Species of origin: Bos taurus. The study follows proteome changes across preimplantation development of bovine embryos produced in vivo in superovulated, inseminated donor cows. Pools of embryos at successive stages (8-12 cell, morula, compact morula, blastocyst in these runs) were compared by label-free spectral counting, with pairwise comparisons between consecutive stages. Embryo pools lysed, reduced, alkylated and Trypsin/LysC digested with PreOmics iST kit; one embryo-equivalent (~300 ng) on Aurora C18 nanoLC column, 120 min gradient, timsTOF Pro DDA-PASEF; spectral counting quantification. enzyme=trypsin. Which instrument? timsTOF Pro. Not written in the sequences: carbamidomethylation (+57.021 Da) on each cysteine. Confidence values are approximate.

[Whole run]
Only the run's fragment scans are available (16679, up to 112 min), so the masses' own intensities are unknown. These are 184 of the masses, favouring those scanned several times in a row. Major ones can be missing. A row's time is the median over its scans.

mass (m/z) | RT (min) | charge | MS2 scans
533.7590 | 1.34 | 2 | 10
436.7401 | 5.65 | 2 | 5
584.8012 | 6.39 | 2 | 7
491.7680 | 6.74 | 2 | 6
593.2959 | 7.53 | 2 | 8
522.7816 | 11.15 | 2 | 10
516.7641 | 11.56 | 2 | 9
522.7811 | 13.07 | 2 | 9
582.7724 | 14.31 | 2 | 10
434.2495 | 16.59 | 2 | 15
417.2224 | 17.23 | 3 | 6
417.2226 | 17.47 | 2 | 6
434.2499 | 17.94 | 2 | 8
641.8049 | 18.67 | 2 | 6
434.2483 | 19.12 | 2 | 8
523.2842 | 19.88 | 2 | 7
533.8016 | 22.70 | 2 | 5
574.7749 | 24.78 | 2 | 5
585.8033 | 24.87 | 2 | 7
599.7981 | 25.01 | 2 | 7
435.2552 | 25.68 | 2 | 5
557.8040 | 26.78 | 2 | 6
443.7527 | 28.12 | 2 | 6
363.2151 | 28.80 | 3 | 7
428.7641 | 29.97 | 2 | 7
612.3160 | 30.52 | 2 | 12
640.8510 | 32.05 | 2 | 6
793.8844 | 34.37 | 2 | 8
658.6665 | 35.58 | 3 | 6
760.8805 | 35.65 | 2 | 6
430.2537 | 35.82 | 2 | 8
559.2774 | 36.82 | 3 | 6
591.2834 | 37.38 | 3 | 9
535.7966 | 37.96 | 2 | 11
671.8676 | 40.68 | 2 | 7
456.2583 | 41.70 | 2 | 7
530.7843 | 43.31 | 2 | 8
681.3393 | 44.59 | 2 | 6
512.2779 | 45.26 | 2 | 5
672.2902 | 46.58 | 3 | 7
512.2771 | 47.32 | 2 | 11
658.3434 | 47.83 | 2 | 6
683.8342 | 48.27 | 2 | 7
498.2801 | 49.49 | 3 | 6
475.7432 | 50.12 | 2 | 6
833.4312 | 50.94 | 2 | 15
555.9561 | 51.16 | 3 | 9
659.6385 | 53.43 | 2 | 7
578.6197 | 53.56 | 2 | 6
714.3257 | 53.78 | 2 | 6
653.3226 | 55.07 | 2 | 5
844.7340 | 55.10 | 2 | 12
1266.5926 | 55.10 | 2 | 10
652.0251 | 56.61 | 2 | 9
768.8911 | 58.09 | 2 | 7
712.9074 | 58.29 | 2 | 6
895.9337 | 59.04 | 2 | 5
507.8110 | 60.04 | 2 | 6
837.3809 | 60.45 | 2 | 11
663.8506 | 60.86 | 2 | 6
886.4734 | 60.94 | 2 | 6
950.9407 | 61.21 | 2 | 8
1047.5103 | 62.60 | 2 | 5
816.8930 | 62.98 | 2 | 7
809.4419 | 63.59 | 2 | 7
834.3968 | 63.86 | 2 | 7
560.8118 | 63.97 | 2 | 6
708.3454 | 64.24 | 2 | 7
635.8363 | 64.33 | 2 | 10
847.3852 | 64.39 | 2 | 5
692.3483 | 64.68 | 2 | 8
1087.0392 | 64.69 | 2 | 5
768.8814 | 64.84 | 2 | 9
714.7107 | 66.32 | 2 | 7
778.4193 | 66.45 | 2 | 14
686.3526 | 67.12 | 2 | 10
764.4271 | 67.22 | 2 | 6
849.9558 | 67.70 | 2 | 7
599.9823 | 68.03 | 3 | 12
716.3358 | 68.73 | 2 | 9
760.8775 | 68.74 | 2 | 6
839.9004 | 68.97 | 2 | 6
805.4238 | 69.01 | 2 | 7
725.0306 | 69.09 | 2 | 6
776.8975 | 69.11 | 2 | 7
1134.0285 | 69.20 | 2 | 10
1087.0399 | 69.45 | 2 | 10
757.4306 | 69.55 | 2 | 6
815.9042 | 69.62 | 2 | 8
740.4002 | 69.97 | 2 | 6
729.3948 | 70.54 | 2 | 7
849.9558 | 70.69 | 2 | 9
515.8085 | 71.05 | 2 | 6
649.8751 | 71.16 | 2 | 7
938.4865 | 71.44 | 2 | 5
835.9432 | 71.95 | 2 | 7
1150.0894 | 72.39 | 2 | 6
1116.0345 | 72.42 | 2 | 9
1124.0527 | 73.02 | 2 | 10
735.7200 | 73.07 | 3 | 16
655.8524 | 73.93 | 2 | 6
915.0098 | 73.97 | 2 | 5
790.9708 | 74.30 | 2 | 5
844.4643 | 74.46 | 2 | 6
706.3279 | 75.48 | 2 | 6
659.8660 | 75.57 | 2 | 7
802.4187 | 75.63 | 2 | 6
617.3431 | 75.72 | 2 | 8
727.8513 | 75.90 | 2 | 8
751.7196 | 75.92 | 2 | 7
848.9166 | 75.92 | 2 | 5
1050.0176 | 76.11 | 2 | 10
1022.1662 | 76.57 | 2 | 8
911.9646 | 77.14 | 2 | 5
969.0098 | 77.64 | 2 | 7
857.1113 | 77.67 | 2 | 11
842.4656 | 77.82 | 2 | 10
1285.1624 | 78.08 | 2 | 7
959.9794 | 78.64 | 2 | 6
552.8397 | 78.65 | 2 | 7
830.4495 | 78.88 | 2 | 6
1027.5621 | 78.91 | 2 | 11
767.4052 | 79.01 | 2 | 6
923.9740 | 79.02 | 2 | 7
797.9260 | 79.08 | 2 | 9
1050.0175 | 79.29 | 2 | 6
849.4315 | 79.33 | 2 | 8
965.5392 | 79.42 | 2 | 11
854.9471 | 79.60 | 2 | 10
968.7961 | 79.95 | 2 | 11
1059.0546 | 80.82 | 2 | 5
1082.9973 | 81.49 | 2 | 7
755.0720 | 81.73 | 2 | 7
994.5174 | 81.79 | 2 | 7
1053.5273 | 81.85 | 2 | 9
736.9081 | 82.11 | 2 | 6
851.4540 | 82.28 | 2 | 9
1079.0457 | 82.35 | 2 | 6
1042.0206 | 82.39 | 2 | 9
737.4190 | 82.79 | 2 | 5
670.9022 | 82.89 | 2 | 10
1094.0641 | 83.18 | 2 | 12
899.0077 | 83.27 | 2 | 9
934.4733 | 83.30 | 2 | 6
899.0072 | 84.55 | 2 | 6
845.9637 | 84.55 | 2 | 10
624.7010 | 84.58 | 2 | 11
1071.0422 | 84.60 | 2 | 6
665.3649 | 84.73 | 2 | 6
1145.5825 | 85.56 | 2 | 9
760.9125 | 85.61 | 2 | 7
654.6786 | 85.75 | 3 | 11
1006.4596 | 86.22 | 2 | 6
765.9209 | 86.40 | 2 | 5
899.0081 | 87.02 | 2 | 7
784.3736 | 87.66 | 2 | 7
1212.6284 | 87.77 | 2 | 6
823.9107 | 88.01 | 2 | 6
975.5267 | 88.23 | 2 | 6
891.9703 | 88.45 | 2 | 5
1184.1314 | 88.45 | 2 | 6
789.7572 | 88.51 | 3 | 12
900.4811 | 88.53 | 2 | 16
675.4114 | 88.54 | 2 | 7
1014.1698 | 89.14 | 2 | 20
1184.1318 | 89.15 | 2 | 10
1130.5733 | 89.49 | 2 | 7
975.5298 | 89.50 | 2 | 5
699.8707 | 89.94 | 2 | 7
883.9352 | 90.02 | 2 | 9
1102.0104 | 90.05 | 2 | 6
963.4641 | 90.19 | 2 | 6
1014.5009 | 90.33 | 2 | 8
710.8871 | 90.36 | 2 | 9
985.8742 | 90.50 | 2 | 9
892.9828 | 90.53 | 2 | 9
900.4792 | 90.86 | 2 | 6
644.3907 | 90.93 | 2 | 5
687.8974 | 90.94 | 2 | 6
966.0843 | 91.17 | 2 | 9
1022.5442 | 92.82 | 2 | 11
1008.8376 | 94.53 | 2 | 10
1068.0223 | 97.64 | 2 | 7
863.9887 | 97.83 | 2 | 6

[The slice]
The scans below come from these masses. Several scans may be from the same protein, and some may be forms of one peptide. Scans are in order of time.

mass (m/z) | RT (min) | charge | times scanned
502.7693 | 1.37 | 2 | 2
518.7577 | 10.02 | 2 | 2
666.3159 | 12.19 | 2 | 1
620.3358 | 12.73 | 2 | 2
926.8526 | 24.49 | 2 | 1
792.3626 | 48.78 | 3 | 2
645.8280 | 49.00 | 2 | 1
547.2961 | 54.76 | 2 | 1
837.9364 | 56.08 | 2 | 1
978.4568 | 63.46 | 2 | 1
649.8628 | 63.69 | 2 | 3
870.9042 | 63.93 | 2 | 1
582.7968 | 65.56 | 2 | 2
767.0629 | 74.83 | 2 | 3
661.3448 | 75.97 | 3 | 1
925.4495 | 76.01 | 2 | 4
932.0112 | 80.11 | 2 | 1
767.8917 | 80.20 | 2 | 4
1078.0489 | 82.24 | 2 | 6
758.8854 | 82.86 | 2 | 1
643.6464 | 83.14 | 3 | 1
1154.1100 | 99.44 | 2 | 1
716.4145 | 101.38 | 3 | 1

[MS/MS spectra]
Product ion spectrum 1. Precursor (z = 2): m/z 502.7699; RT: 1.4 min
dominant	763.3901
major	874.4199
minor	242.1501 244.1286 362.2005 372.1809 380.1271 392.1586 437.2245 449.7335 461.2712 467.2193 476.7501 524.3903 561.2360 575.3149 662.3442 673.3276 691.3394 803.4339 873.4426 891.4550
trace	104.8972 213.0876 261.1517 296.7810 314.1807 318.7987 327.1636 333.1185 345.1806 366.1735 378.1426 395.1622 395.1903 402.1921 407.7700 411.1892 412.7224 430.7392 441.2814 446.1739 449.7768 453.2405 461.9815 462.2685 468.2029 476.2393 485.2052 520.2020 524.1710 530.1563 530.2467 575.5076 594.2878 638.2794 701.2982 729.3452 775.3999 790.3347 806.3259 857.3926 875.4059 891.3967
ID: IQTSNVTNK (very strong, 99%)
Matched peaks: b2+ 242.1501, y2-NH3+ 244.1286, y2+ 261.1517, y3-NH3+ 345.1806, y3+ 362.2005, y8-H2O++ 437.2245, y4+ 461.2712, y5+ 575.3149, y6+ 662.3442, y7+ 763.3901, y8-H2O+ 873.4426, y8-NH3+ 874.4199, y8+ 891.4550

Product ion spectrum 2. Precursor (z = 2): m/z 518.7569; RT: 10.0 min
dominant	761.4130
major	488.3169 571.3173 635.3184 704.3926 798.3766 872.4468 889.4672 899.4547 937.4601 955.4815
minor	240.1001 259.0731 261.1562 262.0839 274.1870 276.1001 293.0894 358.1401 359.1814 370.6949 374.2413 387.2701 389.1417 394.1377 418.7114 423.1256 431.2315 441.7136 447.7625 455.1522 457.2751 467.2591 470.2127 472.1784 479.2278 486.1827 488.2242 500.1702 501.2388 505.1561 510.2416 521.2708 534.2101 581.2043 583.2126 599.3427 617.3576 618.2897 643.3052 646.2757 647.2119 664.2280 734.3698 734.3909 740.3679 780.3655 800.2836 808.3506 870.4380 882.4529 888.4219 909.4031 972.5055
ID: M(+15.99)QGSETLVR (very strong, 99%)
Matched peaks: b2-NH3+ 259.0731, y2+ 274.1870, b2+ 276.1001, y3+ 387.2701, y4+ 488.3169, precursor-NH3++ 510.2416, y5-H2O+ 599.3427, y5+ 617.3576, y6+ 704.3926, y7+ 761.4130, y8-NH3+ 872.4468, y8+ 889.4672

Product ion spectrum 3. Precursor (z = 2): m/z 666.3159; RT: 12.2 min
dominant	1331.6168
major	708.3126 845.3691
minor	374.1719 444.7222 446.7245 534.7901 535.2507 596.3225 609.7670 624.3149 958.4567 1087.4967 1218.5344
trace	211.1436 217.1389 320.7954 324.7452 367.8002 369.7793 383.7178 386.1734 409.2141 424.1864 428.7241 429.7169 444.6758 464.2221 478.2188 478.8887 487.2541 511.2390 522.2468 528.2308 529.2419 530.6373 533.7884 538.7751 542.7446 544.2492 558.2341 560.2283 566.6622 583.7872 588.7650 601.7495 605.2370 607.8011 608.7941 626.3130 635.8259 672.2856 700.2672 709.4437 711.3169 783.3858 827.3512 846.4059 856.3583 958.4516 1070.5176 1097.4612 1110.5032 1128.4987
ID: LMELHGEGSSSGK (very strong, 99%)
Matched peaks: a2+ 217.1389, b3+ 374.1719, b4+ 487.2541, y6+ 522.2468, y11-H2O++ 535.2507, y11++ 544.2492, a5+ 596.3225, y12++ 609.7670, b5+ 624.3149, y8+ 708.3126, y9-H2O+ 827.3512, y9+ 845.3691, y10+ 958.4567, y11+ 1087.4967, b11+ 1128.4987, y12+ 1218.5344, precursor+ 1331.6168

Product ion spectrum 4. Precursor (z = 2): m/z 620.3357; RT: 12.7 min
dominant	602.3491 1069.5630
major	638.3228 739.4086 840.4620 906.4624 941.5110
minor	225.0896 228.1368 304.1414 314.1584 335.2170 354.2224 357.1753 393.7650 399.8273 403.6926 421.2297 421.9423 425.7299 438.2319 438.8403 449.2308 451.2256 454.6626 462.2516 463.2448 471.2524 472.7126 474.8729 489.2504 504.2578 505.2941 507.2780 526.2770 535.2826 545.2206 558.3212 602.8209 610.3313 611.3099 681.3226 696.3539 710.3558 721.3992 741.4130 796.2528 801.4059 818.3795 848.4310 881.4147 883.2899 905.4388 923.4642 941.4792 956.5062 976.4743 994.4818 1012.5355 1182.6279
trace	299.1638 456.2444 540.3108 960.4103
ID: GLGATTHPTASVK (very strong, 99%)
Matched peaks: b3+ 228.1368, int PTAS 357.1753, int PTASV 456.2444, y9-H2O++ 462.2516, y9++ 471.2524, y5+ 505.2941, y11-H2O++ 526.2770, y11++ 535.2826, y6+ 602.3491, a7+ 610.3313, b7+ 638.3228, y7-H2O+ 721.3992, y7+ 739.4086, y8+ 840.4620, y9+ 941.5110, b11-H2O+ 976.4743, b11+ 994.4818, y10+ 1012.5355, y11+ 1069.5630, y12+ 1182.6279

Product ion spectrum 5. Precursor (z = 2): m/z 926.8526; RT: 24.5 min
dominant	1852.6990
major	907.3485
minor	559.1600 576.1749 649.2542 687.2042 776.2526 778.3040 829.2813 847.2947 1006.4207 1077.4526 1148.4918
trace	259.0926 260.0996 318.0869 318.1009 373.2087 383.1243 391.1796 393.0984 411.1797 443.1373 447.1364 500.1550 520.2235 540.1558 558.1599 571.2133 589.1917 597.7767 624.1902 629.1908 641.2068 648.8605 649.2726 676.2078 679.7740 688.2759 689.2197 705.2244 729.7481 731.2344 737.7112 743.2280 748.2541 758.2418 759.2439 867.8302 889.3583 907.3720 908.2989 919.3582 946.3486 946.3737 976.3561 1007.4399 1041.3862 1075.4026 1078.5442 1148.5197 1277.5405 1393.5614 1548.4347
ID: EESDDEAAVEEEEDEK (very strong, 99%)
Matched peaks: b2+ 259.0926, y3+ 391.1796, b4-H2O+ 443.1373, int ESDD 447.1364, y4+ 520.2235, b5-H2O+ 558.1599, b5+ 576.1749, y5+ 649.2726, b6-H2O+ 687.2042, y12-NH3++ 688.2759, b6+ 705.2244, b7-H2O+ 758.2418, b7+ 776.2526, y6+ 778.3040, b8-H2O+ 829.2813, b8+ 847.2947, y7-H2O+ 889.3583, y7+ 907.3485, b9+ 946.3737, y8+ 1006.4207, b10+ 1075.4026, y9+ 1077.4526, y10+ 1148.4918, y11+ 1277.5405, precursor+ 1852.6990

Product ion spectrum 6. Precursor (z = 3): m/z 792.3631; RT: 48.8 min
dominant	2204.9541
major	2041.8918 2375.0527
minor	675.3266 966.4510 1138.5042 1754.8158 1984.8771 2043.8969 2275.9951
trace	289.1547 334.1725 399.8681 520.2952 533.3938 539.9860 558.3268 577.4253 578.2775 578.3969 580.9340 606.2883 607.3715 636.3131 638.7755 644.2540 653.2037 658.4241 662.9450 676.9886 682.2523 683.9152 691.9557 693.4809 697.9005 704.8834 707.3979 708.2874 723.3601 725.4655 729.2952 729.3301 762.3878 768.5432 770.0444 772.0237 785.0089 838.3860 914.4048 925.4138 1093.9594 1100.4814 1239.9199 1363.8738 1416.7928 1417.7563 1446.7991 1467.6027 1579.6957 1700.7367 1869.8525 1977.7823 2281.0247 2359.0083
ID: VAYGDDGVTWTEYKDPGASESK (strong, 90%)
Matched peaks: b3+ 334.1725, y6+ 578.2775, y7+ 675.3266, y20-H2O++ 1093.9594, y21++ 1138.5042, b15+ 1700.7367, y16+ 1754.8158, y17+ 1869.8525, y18+ 1984.8771, y19+ 2041.8918, y20+ 2204.9541, y21+ 2275.9951, precursor+ 2375.0527

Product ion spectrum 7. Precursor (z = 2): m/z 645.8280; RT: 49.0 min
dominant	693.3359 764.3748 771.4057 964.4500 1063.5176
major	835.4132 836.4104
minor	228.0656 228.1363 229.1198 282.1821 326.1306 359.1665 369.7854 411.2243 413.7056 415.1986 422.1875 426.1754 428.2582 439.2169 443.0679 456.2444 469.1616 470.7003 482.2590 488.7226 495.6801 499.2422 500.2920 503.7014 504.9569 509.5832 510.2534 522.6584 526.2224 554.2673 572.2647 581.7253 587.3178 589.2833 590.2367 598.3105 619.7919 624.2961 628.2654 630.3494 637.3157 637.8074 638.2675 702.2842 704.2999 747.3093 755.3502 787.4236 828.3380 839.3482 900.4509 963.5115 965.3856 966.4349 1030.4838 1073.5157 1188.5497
ID: LNVEAANWM(+15.99)VK (very strong, 99%)
Matched peaks: b2+ 228.1363, b4-NH3+ 439.2169, b4+ 456.2444, b5-NH3+ 510.2534, y10++ 589.2833, b6+ 598.3105, precursor-NH3++ 637.3157, y5+ 693.3359, y6+ 764.3748, y7+ 835.4132, y8-CH4SO+ 900.4509, y8+ 964.4500, y9+ 1063.5176

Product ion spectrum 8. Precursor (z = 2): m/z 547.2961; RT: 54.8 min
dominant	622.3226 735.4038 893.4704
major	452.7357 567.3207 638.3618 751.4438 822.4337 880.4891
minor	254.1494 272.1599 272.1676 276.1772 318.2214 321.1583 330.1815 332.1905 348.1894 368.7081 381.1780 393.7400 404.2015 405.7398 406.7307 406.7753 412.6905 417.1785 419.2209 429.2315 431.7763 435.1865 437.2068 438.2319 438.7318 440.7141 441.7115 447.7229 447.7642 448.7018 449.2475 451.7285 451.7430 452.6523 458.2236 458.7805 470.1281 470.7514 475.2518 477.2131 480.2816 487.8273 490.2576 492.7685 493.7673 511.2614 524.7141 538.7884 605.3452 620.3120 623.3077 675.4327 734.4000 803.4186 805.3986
ID: SLASLFAEQK (very strong, 99%)
Matched peaks: b3-H2O+ 254.1494, b3+ 272.1599, int SLF-H2O 330.1815, int SLF 348.1894, y8-H2O++ 438.2319, y8-H2O++ isotope 438.7318, y4-NH3+ 458.2236, y4+ 475.2518, precursor-NH3++ 538.7884, y5+ 622.3226, y6+ 735.4038, y7+ 822.4337, y8+ 893.4704

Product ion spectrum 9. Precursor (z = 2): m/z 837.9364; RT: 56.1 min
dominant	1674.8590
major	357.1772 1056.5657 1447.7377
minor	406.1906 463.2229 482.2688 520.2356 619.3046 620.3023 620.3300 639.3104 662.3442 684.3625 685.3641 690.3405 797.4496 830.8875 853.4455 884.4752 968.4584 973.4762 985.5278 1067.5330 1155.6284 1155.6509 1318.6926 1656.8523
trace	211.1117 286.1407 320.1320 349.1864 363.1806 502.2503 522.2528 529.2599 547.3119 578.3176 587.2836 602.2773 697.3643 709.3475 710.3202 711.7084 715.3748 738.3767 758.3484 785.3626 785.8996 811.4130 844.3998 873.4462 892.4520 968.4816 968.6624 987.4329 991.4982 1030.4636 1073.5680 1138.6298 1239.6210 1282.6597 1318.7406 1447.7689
ID: NLEYVATSIHEAVTK (very strong, 99%)
Matched peaks: b3+ 357.1772, b4+ 520.2356, y5+ 547.3119, y11++ 578.3176, b5-NH3+ 602.2773, b5+ 619.3046, b11-H2O++ 620.3023, a6+ 662.3442, y6+ 684.3625, b6+ 690.3405, y13-H2O++ 715.3748, y7+ 797.4496, y8+ 884.4752, y9-NH3+ 968.4816, b9-H2O+ 973.4762, y9+ 985.5278, b9+ 991.4982, y10+ 1056.5657, y11+ 1155.6284, y12+ 1318.6926, y13+ 1447.7377, precursor+ 1674.8590

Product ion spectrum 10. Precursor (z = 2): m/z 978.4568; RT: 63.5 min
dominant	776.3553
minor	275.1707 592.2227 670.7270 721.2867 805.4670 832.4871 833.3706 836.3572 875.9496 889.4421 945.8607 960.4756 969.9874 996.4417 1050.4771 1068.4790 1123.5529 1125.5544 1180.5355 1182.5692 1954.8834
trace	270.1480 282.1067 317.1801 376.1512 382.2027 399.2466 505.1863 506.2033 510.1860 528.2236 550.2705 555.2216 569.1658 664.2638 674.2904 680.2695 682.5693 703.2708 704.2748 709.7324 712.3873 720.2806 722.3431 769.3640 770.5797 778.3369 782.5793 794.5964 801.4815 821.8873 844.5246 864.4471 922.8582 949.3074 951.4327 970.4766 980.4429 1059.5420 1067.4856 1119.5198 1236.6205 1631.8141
ID: VEM(+15.99)ESQIYAIPEDIM(+15.99)R (very strong, 99%)
Matched peaks: b3+ 376.1512, b4+ 505.1863, b5-CH4SO+ 528.2236, y4+ 550.2705, b5+ 592.2227, b6-NH3+ 703.2708, b6+ 720.2806, b7-CH4SO+ 769.3640, y6+ 776.3553, b7+ 833.3706, y7+ 889.4421, y8+ 960.4756, b8+ 996.4417, y9-CH4SO+ 1059.5420, b9+ 1067.4856, y9+ 1123.5529, b10+ 1180.5355, y10+ 1236.6205

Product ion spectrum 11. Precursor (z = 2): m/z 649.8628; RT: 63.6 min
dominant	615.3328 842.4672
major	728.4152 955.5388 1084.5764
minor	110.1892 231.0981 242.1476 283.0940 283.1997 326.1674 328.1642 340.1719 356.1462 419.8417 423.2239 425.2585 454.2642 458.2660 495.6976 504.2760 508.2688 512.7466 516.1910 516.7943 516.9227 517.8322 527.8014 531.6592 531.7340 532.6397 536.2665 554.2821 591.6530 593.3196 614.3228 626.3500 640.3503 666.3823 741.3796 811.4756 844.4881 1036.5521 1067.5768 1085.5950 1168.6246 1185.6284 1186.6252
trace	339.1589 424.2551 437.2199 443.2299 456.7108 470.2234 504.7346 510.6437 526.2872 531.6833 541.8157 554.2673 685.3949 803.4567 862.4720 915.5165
ID: ITELNLPEELK (very strong, 99%)
Matched peaks: int TE 231.0981, b3-H2O+ 326.1674, int PEE 356.1462, b5-NH3+ 554.2821, y10++ 593.3196, y5+ 615.3328, b6-H2O+ 666.3823, y6+ 728.4152, y7+ 842.4672, y8+ 955.5388, y9+ 1084.5764, y10+ 1185.6284, y10+ isotope 1186.6252

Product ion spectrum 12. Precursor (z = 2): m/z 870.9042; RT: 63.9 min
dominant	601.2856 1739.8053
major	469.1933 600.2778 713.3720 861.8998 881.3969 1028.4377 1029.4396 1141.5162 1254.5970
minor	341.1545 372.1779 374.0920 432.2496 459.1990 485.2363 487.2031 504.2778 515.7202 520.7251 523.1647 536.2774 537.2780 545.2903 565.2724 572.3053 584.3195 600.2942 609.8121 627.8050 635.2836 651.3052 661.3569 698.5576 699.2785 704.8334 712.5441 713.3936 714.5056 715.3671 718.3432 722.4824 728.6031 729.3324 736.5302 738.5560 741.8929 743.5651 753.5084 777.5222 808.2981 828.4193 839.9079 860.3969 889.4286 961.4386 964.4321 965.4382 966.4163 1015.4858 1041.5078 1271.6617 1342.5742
ID: EDLELIM(+15.99)TEM(+15.99)EISR (very strong, 99%)
Matched peaks: b4-H2O+ 469.1933, b4+ 487.2031, y4+ 504.2778, b5+ 600.2942, y10++ 627.8050, y5+ 651.3052, b6+ 713.3720, b7+ 860.3969, precursor-H2O++ 861.8998, y7+ 881.3969, b8+ 961.4386, y8-CH4SO+ 964.4321, y8-CH4SO+ isotope 965.4382, y8+ 1028.4377, y8+ isotope 1029.4396, y9+ 1141.5162, y10+ 1254.5970

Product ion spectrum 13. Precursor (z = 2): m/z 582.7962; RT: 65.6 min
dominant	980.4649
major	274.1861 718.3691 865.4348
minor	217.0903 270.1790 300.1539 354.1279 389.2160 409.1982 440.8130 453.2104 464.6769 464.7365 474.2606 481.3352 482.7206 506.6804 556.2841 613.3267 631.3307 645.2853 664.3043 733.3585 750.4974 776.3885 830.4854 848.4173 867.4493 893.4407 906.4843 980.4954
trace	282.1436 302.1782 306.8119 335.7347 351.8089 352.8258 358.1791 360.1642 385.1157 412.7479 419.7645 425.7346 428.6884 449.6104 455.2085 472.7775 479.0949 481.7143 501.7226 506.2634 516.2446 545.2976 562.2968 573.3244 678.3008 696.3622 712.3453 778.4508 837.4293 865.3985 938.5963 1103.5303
ID: ALDFSELDVR (very strong, 99%)
Matched peaks: y2+ 274.1861, b3-H2O+ 282.1436, b3+ 300.1539, y3+ 389.2160, b5-H2O+ 516.2446, y5-H2O+ 613.3267, y5+ 631.3307, b6-H2O+ 645.2853, y6+ 718.3691, b7+ 776.3885, y7-NH3+ 848.4173, y7+ 865.4348, y8+ 980.4649

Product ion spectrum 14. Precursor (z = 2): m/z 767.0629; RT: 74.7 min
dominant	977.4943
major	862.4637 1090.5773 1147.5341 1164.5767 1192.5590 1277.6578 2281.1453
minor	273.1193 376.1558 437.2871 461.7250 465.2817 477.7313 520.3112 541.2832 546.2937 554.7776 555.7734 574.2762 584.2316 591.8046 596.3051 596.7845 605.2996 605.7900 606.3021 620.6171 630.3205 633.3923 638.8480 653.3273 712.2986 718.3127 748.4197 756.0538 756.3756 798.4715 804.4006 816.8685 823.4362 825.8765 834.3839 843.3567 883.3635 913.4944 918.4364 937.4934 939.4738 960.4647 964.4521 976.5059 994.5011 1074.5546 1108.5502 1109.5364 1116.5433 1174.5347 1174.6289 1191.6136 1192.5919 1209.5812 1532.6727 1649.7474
ID: unknown
A peptide near this m/z would explain some peaks: IITHPNFNGNTLDNDIM(+15.99)LIK [z=3] - b4+ 465.2817, b8+ 937.4934, y8+ 977.4943, y9+ 1090.5773, b10+ 1108.5502

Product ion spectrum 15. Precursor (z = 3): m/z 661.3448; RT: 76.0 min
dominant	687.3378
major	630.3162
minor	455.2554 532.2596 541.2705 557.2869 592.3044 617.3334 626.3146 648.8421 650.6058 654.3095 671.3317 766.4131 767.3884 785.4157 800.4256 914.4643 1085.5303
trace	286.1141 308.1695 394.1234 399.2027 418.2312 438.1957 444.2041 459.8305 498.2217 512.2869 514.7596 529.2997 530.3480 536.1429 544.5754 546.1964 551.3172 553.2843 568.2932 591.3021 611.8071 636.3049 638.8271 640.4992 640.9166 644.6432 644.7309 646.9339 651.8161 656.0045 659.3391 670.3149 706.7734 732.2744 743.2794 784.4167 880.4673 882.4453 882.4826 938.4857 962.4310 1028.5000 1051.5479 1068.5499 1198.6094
ID: SLENLNLLGNNLGPDGVSR (very strong, 99%)
Matched peaks: int GNN 286.1141, y4+ 418.2312, b4+ 444.2041, int NLNL 455.2554, y10++ 514.7596, b5+ 557.2869, y12-NH3++ 591.3021, y6+ 630.3162, b6-NH3+ 654.3095, y7-NH3+ 670.3149, b6+ 671.3317, y7+ 687.3378, b7-H2O+ 766.4131, b7-NH3+ 767.3884, b7+ 784.4167, y8+ 800.4256, b8-NH3+ 880.4673, y17-H2O++ 882.4453, y9+ 914.4643, y10+ 1028.5000, b10-NH3+ 1051.5479, b10+ 1068.5499, y11+ 1085.5303, y12+ 1198.6094

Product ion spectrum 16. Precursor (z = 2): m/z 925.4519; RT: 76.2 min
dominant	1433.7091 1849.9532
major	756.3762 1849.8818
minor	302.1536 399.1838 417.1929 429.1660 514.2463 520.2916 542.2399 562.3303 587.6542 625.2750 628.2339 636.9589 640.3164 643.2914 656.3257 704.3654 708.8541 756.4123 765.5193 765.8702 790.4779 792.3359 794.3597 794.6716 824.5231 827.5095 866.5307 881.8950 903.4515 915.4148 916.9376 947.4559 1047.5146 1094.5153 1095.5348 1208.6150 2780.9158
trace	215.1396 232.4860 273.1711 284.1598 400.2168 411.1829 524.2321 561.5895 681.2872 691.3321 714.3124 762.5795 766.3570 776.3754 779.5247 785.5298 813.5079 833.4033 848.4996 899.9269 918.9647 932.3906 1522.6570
ID: TLSDPELFNEWTGNVK (very strong, 99%)
Matched peaks: b2+ 215.1396, b3-H2O+ 284.1598, b4-H2O+ 399.1838, y4-NH3+ 400.2168, b4+ 417.1929, b5+ 514.2463, b6-H2O+ 625.2750, b6+ 643.2914, y6+ 704.3654, y12-NH3++ 708.8541, b7+ 756.3762, y13-H2O++ 765.8702, y13-NH3++ 766.3570, y7+ 833.4033, b8+ 903.4515, precursor-NH3++ 916.9376, y8+ 947.4559, y9+ 1094.5153, y12+ 1433.7091, precursor+ 1849.8818

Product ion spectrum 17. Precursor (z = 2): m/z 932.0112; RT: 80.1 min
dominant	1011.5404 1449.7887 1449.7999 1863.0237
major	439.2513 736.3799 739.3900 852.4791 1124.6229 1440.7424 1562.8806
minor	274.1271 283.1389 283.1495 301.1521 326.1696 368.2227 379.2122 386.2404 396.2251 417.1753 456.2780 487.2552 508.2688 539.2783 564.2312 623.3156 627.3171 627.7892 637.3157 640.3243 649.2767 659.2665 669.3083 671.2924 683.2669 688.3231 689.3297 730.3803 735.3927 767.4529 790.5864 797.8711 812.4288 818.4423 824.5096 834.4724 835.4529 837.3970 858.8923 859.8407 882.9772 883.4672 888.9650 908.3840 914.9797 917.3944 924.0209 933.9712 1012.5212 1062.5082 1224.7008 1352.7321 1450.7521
ID: VNSLPEVLPILNSNEPK (very strong, 99%)
Matched peaks: b3-H2O+ 283.1389, b3+ 301.1521, int PEV 326.1696, b4-H2O+ 396.2251, int LPEV 439.2513, y4+ 487.2552, b6-NH3+ 623.3156, b6+ 640.3243, y6-NH3+ 671.2924, y6+ 688.3231, b7+ 739.3900, b8-H2O+ 834.4724, b8-NH3+ 835.4529, b8+ 852.4791, y9+ 1011.5404, y10+ 1124.6229, y12+ 1352.7321, y13+ 1449.7999, y14+ 1562.8806, precursor+ 1863.0237

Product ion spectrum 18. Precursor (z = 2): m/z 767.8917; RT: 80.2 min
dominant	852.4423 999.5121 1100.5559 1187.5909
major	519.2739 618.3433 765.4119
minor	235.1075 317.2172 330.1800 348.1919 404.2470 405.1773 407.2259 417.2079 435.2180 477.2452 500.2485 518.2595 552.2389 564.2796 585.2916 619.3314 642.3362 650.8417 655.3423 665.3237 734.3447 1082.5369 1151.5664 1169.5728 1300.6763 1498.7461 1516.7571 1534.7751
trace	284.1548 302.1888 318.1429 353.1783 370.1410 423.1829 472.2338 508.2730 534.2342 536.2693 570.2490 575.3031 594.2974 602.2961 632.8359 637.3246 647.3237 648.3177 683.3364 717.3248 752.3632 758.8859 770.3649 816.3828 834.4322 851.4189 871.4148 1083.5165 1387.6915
ID: FSISTFSFVDSVAK (very strong, 99%)
Matched peaks: b2+ 235.1075, y3+ 317.2172, b3-H2O+ 330.1800, b3+ 348.1919, y4+ 404.2470, a4+ 407.2259, b4-H2O+ 417.2079, int STFS 423.1829, b4+ 435.2180, a5+ 508.2730, b5-H2O+ 518.2595, y5+ 519.2739, b5+ 536.2693, y11-H2O++ 585.2916, y11++ 594.2974, y6+ 618.3433, y12++ 650.8417, a6+ 655.3423, b6-H2O+ 665.3237, b6+ 683.3364, b7-H2O+ 752.3632, precursor-H2O++ 758.8859, y7+ 765.4119, b7+ 770.3649, y8-H2O+ 834.4322, y8+ 852.4423, y9+ 999.5121, y10-H2O+ 1082.5369, y10+ 1100.5559, y11-H2O+ 1169.5728, y11+ 1187.5909, y12+ 1300.6763, y13+ 1387.6915, precursor+ 1534.7751

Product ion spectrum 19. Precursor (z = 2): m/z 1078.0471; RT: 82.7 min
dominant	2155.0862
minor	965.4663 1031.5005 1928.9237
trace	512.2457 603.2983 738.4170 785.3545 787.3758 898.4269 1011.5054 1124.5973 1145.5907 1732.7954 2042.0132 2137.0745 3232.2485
ID: LIPVWEASDLPFPSHYQR (strong, 90%)
Matched peaks: int PVWE 512.2457, y4+ 603.2983, b6+ 738.4170, y6+ 787.3758, b9+ 1011.5054, y8+ 1031.5005, b10+ 1124.5973, y14+ 1732.7954, y16+ 1928.9237, y17+ 2042.0132, precursor+ 2155.0862

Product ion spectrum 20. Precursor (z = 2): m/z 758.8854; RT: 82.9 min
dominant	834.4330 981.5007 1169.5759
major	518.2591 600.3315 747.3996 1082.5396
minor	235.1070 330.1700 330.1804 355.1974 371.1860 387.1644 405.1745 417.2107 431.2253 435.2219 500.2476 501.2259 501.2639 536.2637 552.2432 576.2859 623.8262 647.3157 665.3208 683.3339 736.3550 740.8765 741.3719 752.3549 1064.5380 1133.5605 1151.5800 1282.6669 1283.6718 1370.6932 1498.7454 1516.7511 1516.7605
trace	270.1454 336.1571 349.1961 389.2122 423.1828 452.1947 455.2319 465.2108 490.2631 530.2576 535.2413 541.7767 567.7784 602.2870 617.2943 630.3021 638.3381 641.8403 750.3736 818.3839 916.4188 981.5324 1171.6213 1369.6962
Against scan 18, this peptide measures about 18.01 Da lighter. The peaks in common include that scan's b2+, b4+, b5+ and b6+. Shifted by that mass: that scan's y5+ to 501.2639, y6+ to 600.3315, y7+ to 747.3996, y8+ to 834.4330, y9+ to 981.5007.
ID: FSISTFSFVD(-18.01)SVAK (weak, 55%); else FSISTFSFVDS(-18.01)VAK (very weak, 30%)
Localization is not certain.
Matched peaks (first sequence): b2+ 235.1070, b3-H2O+ 330.1804, b4-H2O+ 417.2107, int STFS 423.1828, b4+ 435.2219, y5+ 501.2639, b5-H2O+ 518.2591, b5+ 536.2637, y10++ 541.7767, y11-H2O++ 576.2859, y6+ 600.3315, y12++ 641.8403, b6-H2O+ 665.3208, b6+ 683.3339, y7+ 747.3996, precursor-NH3++ 750.3736, b7-H2O+ 752.3549, y8+ 834.4330, y9+ 981.5007, y10-H2O+ 1064.5380, y10+ 1082.5396, y11-H2O+ 1151.5800, y11+ 1169.5759, y12+ 1282.6669, y12+ isotope 1283.6718, y13+ 1369.6962, y13+ isotope 1370.6932, precursor+ 1516.7605

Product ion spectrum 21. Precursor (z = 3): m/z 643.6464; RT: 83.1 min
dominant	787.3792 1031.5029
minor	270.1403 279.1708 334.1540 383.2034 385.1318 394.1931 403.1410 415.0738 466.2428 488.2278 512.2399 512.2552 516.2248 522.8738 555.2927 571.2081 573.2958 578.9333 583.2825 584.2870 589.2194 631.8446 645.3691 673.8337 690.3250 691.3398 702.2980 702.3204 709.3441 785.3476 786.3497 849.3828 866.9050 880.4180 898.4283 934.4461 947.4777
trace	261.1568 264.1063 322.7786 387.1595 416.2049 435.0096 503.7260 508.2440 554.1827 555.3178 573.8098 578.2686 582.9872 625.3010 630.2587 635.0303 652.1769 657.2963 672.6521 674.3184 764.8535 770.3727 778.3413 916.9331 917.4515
Relative to scan 19, the neutral mass is about 226.16 Da lighter. Shared peaks include scan 19's y6+ and y8+. Moved by the same mass: scan 19's b6+ to 512.2552 (b4+ here), b9+ to 785.3476 (b7+ here), b10+ to 898.4283 (b8+ here).
ID: PVWEASDLPFPSHYQR (very strong, 99%)
Matched peaks: b3+ 383.2034, y6++ 394.1931, y3+ 466.2428, b4+ 512.2552, a5+ 555.2927, y14+++ 578.2686, b5+ 583.2825, y11++ 673.8337, y5+ 690.3250, y12++ 709.3441, y13-H2O++ 764.8535, y6-NH3+ 770.3727, b7+ 785.3476, y6+ 787.3792, y14++ 866.9050, b8-H2O+ 880.4180, b8+ 898.4283, y7+ 934.4461, y8+ 1031.5029

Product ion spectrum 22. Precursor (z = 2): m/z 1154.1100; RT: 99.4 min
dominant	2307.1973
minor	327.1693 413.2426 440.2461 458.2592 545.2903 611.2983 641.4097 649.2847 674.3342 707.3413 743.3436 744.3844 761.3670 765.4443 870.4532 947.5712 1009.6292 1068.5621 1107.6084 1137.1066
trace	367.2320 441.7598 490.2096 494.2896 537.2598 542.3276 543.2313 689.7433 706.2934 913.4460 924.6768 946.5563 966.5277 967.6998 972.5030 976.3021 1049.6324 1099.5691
ID: TATALSESPLGATVQDALSSFLK (strong, 90%)
Matched peaks: b4-H2O+ 327.1693, b5-H2O+ 440.2461, b5+ 458.2592, y4+ 494.2896, b6+ 545.2903, b7+ 674.3342, b8-H2O+ 743.3436, b8+ 761.3670, y7+ 765.4443, b12+ 1099.5691, y10+ 1107.6084, precursor+ 2307.1973

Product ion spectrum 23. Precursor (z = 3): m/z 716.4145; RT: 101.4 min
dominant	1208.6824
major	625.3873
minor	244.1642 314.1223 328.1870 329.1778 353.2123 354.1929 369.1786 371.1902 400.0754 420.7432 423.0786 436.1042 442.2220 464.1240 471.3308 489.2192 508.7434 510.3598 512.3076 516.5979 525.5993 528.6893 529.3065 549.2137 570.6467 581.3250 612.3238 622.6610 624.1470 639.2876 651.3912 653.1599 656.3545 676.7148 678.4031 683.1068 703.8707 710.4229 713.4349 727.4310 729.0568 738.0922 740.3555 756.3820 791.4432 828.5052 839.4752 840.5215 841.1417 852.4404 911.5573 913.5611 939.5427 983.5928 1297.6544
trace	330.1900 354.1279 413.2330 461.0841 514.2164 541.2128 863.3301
ID: ALVDILSQVPEAALQEILPK (strong, 90%)
Matched peaks: y2+ 244.1642, int LVD 328.1870, int LSQ 329.1778, int LQE 371.1902, b5+ 512.3076, b6+ 625.3873, y6+ 727.4310, y7+ 840.5215, y8+ 911.5573, b9+ 939.5427, y11+ 1208.6824

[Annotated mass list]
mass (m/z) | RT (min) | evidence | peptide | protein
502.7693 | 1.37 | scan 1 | IQTSNVTNK | RALY
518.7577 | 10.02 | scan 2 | M(+15.99)QGSETLVR | NLRP13
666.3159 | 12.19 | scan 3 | LMELHGEGSSSGK | RPS3A
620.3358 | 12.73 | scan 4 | GLGATTHPTASVK | HK2
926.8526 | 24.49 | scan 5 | EESDDEAAVEEEEDEK | HSP90B1
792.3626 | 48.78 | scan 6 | VAYGDDGVTWTEYKDPGASESK | MFGE8
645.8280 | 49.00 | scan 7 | LNVEAANWM(+15.99)VK | GPLD1
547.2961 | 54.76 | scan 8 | SLASLFAEQK | MYBBP1A
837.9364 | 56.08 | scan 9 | NLEYVATSIHEAVTK | GOT1
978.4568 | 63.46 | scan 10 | VEM(+15.99)ESQIYAIPEDIM(+15.99)R | HK2
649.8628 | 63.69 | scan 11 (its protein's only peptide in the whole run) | ITELNLPEELK | ASB9 (rests on one peptide)
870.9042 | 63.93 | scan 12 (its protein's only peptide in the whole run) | EDLELIM(+15.99)TEM(+15.99)EISR | LOC100138230 protein (A6QQ09) (rests on one peptide)
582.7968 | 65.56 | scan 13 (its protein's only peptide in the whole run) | ALDFSELDVR | HPN (rests on one peptide)
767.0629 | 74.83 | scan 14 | not assigned | -
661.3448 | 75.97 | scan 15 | SLENLNLLGNNLGPDGVSR | NLRP13
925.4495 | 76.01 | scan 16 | TLSDPELFNEWTGNVK | GOT1
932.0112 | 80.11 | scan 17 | VNSLPEVLPILNSNEPK | ITGA6
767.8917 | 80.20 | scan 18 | FSISTFSFVDSVAK | ZP4
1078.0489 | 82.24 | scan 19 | LIPVWEASDLPFPSHYQR | ZP4
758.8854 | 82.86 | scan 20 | FSISTFSFVD(-18.01)SVAK (site uncertain) | ZP4
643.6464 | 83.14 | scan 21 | PVWEASDLPFPSHYQR | ZP4
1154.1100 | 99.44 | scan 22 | TATALSESPLGATVQDALSSFLK | RMDN3
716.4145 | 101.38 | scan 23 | ALVDILSQVPEAALQEILPK | MYBBP1A

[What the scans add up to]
- Scans 2 and 15: 2 peptides of NLR family pyrin domain containing 13 (NLRP13, G3MYV6). These scans cover residues 356-364 and 1015-1033 of its 1089 residues.
- Scans 4 and 10: 2 peptides of Hexokinase-2 (HK2, A0A3Q1LZ02). These scans cover residues 50-62 and 105-120 of its 917 residues.
- Scans 8 and 23: 2 peptides of MYB binding protein 1a (MYBBP1A, E1BKX3). These scans cover residues 184-203 and 802-811 of its 1353 residues.
- Scans 9 and 16: 2 peptides of Aspartate aminotransferase, cytoplasmic (GOT1, P33097). These scans cover residues 310-325 and 397-411 of its 413 residues.
- Scans 18, 19, 20 and 21: 3 peptides of Zona pellucida sperm-binding protein 4 (ZP4, Q9BH11). These scans cover residues 399-430 of its 534 residues.